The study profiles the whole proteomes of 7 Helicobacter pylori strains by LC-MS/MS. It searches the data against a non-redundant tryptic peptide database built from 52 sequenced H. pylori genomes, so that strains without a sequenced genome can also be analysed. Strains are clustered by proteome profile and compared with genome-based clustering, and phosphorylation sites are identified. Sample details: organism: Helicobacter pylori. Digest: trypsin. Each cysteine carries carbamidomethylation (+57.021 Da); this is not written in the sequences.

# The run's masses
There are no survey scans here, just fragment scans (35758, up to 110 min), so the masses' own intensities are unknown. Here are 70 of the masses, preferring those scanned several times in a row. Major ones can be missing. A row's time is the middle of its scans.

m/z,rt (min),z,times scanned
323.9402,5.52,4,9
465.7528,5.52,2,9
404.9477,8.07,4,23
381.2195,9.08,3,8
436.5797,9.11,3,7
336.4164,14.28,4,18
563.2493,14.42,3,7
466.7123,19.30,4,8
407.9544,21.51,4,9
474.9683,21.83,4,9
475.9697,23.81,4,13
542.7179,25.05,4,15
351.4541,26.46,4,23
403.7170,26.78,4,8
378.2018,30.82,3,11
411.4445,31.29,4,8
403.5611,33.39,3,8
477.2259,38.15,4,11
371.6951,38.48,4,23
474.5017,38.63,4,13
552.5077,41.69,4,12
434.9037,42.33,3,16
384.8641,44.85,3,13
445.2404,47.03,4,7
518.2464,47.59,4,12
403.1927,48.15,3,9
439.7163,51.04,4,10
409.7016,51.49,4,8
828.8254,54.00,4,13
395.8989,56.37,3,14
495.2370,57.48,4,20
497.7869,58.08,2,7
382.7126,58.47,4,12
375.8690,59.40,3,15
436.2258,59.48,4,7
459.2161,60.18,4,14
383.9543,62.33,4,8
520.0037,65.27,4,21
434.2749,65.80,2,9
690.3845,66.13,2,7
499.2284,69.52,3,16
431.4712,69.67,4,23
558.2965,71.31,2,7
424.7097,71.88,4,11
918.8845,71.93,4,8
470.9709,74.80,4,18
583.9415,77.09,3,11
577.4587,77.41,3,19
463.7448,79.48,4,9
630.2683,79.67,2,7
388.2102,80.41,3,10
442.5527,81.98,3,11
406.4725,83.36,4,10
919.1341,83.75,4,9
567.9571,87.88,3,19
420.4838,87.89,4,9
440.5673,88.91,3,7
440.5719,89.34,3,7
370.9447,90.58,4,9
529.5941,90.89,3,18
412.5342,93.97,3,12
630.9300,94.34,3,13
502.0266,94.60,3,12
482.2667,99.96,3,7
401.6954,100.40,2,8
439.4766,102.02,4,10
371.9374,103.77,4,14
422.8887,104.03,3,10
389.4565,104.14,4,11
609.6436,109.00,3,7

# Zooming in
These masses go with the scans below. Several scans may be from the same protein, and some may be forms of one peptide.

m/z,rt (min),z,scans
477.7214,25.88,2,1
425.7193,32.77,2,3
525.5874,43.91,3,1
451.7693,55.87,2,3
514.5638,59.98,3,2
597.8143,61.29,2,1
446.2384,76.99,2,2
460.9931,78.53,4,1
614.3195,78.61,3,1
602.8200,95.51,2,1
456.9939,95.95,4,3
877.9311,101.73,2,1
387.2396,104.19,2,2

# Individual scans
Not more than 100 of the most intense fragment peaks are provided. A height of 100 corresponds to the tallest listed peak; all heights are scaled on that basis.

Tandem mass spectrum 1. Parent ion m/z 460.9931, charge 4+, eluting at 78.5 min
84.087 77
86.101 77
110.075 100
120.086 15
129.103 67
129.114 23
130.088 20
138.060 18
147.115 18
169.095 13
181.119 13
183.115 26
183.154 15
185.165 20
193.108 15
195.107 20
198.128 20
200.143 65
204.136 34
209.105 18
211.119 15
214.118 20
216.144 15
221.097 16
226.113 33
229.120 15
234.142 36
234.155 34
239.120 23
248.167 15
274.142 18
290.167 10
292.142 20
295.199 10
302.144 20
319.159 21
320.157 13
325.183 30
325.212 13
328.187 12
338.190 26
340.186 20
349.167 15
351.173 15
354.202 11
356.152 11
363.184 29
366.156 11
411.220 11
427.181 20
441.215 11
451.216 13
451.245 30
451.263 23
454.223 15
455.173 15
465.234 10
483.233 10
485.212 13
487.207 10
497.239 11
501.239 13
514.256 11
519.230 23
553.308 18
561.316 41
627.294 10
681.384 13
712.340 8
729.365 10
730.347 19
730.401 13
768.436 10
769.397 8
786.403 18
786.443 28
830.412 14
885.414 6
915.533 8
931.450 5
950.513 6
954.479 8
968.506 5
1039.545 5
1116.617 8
Identified fragments: 147.115 [y1], 234.142 [y2], 349.167 [y3], 561.316 [y5], 786.443 [y7], 1116.617 [y10], 292.142 [b5++], 129.103 [y1-H2O], 130.088 [y1-NH3], 768.436 [y7-H2O], 769.397 [y7-NH3], 200.143 [a2]
Potential peptides:
1. NIAM(+15.99)HAAAMKPQVLDSK, probability 80%
2. NIAMHAAAM(+15.99)KPQVLDSK, probability 5%
The peaks do not settle the modification site.
Protein: a variant or close relative of Elongation factor Ts (tsf, Q9ZJ71)

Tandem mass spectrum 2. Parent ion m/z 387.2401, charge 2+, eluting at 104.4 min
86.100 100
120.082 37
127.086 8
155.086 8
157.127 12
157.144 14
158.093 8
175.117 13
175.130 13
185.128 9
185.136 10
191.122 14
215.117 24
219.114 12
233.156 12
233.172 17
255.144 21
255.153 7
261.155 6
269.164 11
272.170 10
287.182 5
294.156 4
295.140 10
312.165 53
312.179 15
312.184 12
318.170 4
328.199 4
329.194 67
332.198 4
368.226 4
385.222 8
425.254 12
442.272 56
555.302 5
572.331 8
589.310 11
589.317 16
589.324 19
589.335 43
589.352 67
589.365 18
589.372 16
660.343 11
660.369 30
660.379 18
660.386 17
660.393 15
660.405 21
Identified fragments: 175.117 [y1], 272.170 [y2], 329.194 [y3], 442.272 [y4], 589.352 [y5], 660.386 [y6], 185.128 [b2], 332.198 [b3], 158.093 [y1-NH3], 255.144 [y2-NH3], 312.165 [y3-NH3], 425.254 [y4-NH3], 120.082 [immonium F]
Potential peptides:
1. IAFIGPR, probability 70%
2. LAFIGPR, probability 30%
Leucine and isoleucine cannot be told apart here.
Protein: D-alanine--D-alanine ligase (ddl, A0AB37V203)

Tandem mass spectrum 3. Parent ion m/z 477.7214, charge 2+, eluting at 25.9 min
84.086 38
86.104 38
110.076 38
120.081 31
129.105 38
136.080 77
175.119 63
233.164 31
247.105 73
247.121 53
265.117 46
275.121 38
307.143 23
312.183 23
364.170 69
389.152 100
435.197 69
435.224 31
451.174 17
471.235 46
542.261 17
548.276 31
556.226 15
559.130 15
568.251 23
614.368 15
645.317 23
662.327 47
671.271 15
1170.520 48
Identified fragments: 307.143 [y2], 364.170 [y3], 435.197 [y4], 548.276 [y5], 662.327 [y6], 389.152 [b3-H2O], 265.117 [a2]
Potential peptides:
1. EYNLAGCK, probability 99%
Protein: D-alanine--D-alanine ligase (ddl, A0AB37V203)

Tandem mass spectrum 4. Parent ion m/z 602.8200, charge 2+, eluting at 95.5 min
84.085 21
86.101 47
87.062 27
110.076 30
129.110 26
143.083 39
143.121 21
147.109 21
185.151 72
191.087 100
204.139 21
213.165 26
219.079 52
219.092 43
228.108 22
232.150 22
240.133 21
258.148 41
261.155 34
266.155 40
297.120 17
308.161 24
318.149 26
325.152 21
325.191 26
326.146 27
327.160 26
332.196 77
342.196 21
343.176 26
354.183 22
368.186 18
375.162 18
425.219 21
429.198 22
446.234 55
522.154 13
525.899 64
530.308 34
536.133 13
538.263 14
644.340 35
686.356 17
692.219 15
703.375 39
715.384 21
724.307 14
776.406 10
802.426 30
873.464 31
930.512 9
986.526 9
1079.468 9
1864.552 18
Identified fragments: 261.155 [y3], 332.196 [y4], 446.234 [y5], 703.375 [y8], 802.426 [y9], 219.079 [b2], 873.464 [b9], 686.356 [y8-NH3], 191.087 [a2]
Potential peptides:
1. SMLAVTGVNAGGK, probability 99%
Protein: Endonuclease MutS2 (mutS2, O25338)

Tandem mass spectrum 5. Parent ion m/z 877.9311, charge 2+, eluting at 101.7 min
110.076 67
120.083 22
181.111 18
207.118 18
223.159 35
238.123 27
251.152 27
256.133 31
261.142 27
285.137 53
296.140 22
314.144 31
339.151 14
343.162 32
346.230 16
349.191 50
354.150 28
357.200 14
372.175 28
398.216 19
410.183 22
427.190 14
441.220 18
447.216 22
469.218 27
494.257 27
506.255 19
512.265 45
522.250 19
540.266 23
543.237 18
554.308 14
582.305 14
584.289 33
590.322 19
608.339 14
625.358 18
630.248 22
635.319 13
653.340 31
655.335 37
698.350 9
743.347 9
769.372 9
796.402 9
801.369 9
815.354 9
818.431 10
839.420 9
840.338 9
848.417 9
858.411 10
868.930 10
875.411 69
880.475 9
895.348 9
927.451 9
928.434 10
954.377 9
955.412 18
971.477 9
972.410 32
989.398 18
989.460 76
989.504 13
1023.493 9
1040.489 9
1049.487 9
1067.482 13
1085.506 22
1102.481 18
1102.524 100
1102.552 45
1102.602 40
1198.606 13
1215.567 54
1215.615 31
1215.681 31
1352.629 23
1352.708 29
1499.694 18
Identified fragments: 584.289 [y5], 655.335 [y6], 875.411 [y8], 989.460 [y9], 1102.552 [y10], 1215.615 [y11], 1352.708 [y12], 256.133 [b3], 540.266 [b5], 653.340 [b6], 880.475 [b8], 698.350 [b13++], 801.369 [y7-NH3], 972.410 [y9-NH3], 1085.506 [y10-NH3], 1198.606 [y11-NH3], 238.123 [b3-H2O], 522.250 [b5-H2O], 635.319 [b6-H2O], 512.265 [a5], 868.930 [precursor-H2O++], 296.140 [AHS internal], 410.183 [AHSN internal], 582.305 [PSFHI internal], 120.083 [immonium F]
Potential peptides:
1. APSFHIINGYAHSNAR, probability 99%
Protein: a variant or close relative of Elongation factor Ts (tsf, Q9ZJ71)

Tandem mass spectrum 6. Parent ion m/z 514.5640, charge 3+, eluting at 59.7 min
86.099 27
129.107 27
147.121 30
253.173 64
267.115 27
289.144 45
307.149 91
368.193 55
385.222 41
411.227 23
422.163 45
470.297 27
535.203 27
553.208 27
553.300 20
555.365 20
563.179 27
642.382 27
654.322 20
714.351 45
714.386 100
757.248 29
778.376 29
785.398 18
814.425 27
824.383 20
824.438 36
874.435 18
Identified fragments: 307.149 [y2], 422.163 [y3], 553.208 [y4], 385.222 [b3], 714.386 [b6], 535.203 [y4-H2O], 368.193 [b3-NH3], 824.438 [b8-H2O], 86.099 [immonium L/I]
Potential peptides:
1. LRDLTDAGM(+15.99)MDCK, probability 80%
2. LRDLTDAGMM(+15.99)DCK, probability 10%
The peaks do not settle the modification site.
Protein: Elongation factor Ts (tsf, Q9ZJ71)

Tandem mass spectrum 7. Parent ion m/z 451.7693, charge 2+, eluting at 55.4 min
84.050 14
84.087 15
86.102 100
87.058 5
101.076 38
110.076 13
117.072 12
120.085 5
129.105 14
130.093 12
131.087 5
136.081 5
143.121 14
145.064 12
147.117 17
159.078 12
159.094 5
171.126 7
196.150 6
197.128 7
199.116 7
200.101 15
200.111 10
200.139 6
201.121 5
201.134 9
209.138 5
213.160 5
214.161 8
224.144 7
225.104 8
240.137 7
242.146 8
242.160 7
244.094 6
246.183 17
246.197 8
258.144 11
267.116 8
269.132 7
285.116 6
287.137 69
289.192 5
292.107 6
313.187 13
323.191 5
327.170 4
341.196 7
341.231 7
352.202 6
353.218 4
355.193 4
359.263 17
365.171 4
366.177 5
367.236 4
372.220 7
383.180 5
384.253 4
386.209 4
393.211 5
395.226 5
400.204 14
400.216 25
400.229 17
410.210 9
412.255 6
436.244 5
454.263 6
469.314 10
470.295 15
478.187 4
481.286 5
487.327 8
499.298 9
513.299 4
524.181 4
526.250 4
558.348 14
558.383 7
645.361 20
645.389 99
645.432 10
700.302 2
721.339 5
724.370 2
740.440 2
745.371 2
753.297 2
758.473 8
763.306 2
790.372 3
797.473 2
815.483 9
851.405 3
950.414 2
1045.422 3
Identified fragments: 246.183 [y2], 359.263 [y3], 487.327 [y4], 558.348 [y5], 645.389 [y6], 758.473 [y7], 815.483 [y8], 258.144 [b3], 469.314 [y4-H2O], 470.295 [y4-NH3], 797.473 [y8-H2O], 240.137 [b3-H2O], 327.170 [b4-H2O], 526.250 [b6-H2O]
Potential peptides:
1. SGISAQLVK, probability 99%
Protein: Elongation factor Ts (tsf, Q9ZJ71)

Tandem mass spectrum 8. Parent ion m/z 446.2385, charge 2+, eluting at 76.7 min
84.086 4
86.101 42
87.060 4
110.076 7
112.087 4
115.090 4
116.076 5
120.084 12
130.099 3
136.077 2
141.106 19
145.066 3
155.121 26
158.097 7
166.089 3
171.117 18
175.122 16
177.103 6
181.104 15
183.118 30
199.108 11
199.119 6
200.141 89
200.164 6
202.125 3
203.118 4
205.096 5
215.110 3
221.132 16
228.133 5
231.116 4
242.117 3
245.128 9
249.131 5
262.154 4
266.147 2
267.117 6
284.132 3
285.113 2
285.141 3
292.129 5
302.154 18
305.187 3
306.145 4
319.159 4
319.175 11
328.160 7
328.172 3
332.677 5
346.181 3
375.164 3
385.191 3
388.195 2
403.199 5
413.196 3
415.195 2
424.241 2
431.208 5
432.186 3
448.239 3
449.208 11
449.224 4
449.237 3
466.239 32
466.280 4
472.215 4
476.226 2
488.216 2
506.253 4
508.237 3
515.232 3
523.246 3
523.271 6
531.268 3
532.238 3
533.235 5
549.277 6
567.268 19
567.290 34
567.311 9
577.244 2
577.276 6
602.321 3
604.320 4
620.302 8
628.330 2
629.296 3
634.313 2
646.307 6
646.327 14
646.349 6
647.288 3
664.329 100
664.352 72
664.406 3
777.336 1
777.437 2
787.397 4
Identified fragments: 175.122 [y1], 262.154 [y2], 319.175 [y3], 466.239 [y4], 567.290 [y5], 664.352 [y6], 332.677 [y6++], 777.437 [y7], 228.133 [b2], 158.097 [y1-NH3], 245.128 [y2-NH3], 302.154 [y3-NH3], 448.239 [y4-H2O], 449.208 [y4-NH3], 549.277 [y5-H2O], 646.327 [y6-H2O], 200.141 [a2], 292.129 [FGS internal], 306.145 [TFG internal], 346.181 [PTF internal], 403.199 [PTFG internal], 112.087 [immonium R-NH3], 120.084 [immonium F]
Potential peptides:
1. NIPTFGSR, probability 99%
Protein: Elongation factor Ts (tsf, Q9ZJ71)

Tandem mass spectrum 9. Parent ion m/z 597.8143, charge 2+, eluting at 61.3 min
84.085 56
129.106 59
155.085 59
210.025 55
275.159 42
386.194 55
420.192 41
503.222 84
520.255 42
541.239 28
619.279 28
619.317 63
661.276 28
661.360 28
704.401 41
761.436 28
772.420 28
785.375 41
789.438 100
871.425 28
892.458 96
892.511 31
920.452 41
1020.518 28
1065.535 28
Identified fragments: 520.255 [b4], 619.317 [b5], 789.438 [b7], 920.452 [b8], 1020.518 [y9-H2O], 503.222 [b4-NH3], 761.436 [a7]
Potential peptides:
1. RYAEVLGMQK, probability 90%
Protein: Flagellar protein (CV728_00975, A0A518YDR4)

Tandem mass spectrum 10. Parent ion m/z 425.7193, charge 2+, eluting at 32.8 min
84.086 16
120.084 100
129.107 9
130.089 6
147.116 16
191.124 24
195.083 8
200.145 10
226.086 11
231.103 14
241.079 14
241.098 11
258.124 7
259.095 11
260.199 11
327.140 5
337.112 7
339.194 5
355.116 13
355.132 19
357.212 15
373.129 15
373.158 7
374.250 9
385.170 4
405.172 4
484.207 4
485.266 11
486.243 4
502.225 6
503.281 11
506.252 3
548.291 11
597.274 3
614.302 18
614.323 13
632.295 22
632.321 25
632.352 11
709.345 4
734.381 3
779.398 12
Identified fragments: 260.199 [y2], 503.281 [y4], 632.321 [y5], 779.398 [y6], 130.089 [y1-NH3], 357.212 [y3-NH3], 485.266 [y4-H2O], 614.323 [y5-H2O]
Potential peptides:
1. AFEENLK, probability 70%
2. AFENELK, probability 15%
Another sequence also explains some of the peaks.
Protein: Chaperone protein HtpG (htpG, P56116), if the peptide is right

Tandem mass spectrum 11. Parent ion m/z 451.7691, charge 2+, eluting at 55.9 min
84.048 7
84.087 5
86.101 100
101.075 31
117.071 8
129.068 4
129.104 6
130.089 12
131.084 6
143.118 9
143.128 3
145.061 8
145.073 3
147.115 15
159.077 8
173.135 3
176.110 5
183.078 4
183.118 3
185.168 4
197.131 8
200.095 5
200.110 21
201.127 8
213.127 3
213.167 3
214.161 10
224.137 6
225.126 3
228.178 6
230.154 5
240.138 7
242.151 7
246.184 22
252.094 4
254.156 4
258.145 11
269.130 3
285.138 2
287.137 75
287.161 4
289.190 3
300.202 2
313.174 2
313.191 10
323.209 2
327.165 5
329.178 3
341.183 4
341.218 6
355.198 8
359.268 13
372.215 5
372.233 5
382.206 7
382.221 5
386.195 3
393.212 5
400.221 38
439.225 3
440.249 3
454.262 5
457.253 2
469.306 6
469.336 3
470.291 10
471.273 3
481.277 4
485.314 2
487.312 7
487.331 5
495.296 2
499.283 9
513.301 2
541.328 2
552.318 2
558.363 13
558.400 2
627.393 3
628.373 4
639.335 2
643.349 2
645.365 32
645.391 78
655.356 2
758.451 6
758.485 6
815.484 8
Same precursor as scan 7 and at about the same time. Recurring here: scan 7's b3, y2, y3, y4, y6, y7 and y8.
Identified fragments: 147.115 [y1], 246.184 [y2], 359.268 [y3], 487.331 [y4], 558.363 [y5], 645.391 [y6], 758.485 [y7], 815.484 [y8], 145.061 [b2], 258.145 [b3], 129.104 [y1-H2O], 130.089 [y1-NH3], 470.291 [y4-NH3], 541.328 [y5-NH3], 627.393 [y6-H2O], 628.373 [y6-NH3], 240.138 [b3-H2O], 327.165 [b4-H2O], 639.335 [b7-H2O], 230.154 [a3], 287.137 [SAQ internal], 313.191 [AQL internal], 341.218 [QLV internal], 400.221 [ISAQ internal]
Potential peptides:
1. SGISAQLVK, probability 99%
Protein: Elongation factor Ts (tsf, Q9ZJ71)

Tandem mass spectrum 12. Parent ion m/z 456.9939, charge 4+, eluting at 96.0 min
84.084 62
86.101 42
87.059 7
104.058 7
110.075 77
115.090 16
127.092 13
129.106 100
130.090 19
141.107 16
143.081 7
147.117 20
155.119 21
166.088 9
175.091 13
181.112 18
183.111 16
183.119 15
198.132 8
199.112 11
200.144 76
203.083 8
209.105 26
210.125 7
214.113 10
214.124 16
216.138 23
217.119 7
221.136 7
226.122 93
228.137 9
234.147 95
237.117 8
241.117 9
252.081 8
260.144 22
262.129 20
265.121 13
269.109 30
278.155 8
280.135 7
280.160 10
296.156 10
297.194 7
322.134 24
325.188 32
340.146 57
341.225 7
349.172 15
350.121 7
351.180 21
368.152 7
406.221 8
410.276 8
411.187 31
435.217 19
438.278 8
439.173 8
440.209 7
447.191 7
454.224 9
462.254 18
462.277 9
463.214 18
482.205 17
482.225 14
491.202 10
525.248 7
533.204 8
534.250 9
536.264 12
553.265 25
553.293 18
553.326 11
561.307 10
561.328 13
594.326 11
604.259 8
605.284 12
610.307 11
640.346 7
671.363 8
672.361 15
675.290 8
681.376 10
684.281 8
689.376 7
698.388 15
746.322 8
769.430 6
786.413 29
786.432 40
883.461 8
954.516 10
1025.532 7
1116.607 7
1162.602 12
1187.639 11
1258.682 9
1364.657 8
Identified fragments: 234.147 [y2], 349.172 [y3], 175.091 [y3++], 462.254 [y4], 561.328 [y5], 689.376 [y6], 786.432 [y7], 1116.607 [y10], 1187.639 [y11], 594.326 [y11++], 1258.682 [y12], 698.388 [y13++], 228.137 [b2], 216.138 [y2-H2O], 217.119 [y2-NH3], 671.363 [y6-H2O], 672.361 [y6-NH3], 210.125 [b2-H2O]
Potential peptides:
1. NIAMHAAAMKPQVLDSK, probability 99%
Protein: a variant or close relative of Elongation factor Ts (tsf, Q9ZJ71)

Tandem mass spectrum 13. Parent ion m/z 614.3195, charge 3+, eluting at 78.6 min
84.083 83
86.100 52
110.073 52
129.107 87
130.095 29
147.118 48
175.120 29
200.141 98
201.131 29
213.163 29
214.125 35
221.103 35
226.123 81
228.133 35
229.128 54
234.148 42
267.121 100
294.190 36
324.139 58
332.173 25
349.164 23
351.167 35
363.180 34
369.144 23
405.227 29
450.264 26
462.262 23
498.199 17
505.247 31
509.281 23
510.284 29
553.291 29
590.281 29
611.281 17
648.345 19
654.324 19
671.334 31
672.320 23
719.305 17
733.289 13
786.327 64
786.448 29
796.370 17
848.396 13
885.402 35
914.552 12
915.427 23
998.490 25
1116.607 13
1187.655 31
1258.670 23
Compared with scan 12, the neutral mass is about 15.99 Da heavier. The peaks in common include scan 12's b2, y2, y4, y7, y10, y11 and y12.
Identified fragments: 234.148 [y2], 462.262 [y4], 786.448 [y7], 914.552 [y8], 1116.607 [y10], 1187.655 [y11], 1258.670 [y12], 228.133 [b2], 363.180 [b7++], 796.370 [b8], 200.141 [a2], 86.100 [immonium L/I], 110.073 [immonium H]
Potential peptides:
1. NIAM(+15.99)HAAAMKPQVLDSK, probability 98%
Protein: a variant or close relative of Elongation factor Ts (tsf, Q9ZJ71)

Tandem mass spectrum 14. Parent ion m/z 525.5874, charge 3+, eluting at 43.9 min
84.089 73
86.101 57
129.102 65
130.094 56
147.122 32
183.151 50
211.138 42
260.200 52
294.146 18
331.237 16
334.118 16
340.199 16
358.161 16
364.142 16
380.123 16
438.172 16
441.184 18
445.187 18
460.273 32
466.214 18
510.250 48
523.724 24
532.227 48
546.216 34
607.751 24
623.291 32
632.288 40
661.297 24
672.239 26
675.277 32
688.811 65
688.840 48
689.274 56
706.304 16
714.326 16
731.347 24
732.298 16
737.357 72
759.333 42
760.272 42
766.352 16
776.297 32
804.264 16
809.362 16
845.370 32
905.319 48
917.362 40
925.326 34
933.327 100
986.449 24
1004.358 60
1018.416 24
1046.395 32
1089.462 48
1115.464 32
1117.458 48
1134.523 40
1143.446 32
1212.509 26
Identified fragments: 260.200 [y2], 331.237 [y3], 460.273 [y4], 510.250 [y8++], 1134.523 [y9], 632.288 [y10++], 688.840 [y11++], 737.357 [y12++], 986.449 [b8], 1115.464 [b9], 129.102 [y1-H2O], 731.347 [y6-H2O], 623.291 [y10-H2O++], 706.304 [b12-NH3++], 358.161 [LED internal]
Potential peptides:
1. TPLEDNRCEEALK, probability 99%
Protein: a variant or close relative of Flagellar protein (CV728_00975, A0A518YDR4)

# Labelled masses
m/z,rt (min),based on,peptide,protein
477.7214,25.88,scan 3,EYNLAGCK,ddl
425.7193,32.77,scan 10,AFEENLK (uncertain),"htpG, if the peptide is right"
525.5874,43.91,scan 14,TPLEDNRCEEALK,a variant or close relative of Flagellar protein (A0A518YDR4)
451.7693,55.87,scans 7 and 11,SGISAQLVK,tsf
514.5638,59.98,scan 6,LRDLTDAGM(+15.99)MDCK (site uncertain),tsf
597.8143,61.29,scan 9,RYAEVLGMQK,Flagellar protein (A0A518YDR4)
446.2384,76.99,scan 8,NIPTFGSR,tsf
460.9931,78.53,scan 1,NIAM(+15.99)HAAAMKPQVLDSK (site uncertain),a variant or close relative of tsf
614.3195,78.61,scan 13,NIAM(+15.99)HAAAMKPQVLDSK,a variant or close relative of tsf
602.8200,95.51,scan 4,SMLAVTGVNAGGK,mutS2
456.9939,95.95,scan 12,NIAMHAAAMKPQVLDSK,a variant or close relative of tsf
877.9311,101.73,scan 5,APSFHIINGYAHSNAR,a variant or close relative of tsf
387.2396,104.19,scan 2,IAFIGPR (I or L uncertain),ddl

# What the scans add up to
- Scans 1, 5, 6, 7, 8, 11, 12 and 13: 5 peptides of Elongation factor Ts (tsf, Q9ZJ71) or of its close relatives.
- Scans 2 and 3: 2 peptides of D-alanine--D-alanine ligase (ddl, A0AB37V203). These scans cover residues 114-120 and 215-222 of its 347 residues.
- Scans 9 and 14: 2 peptides of Flagellar protein (CV728_00975, A0A518YDR4) or of its close relatives.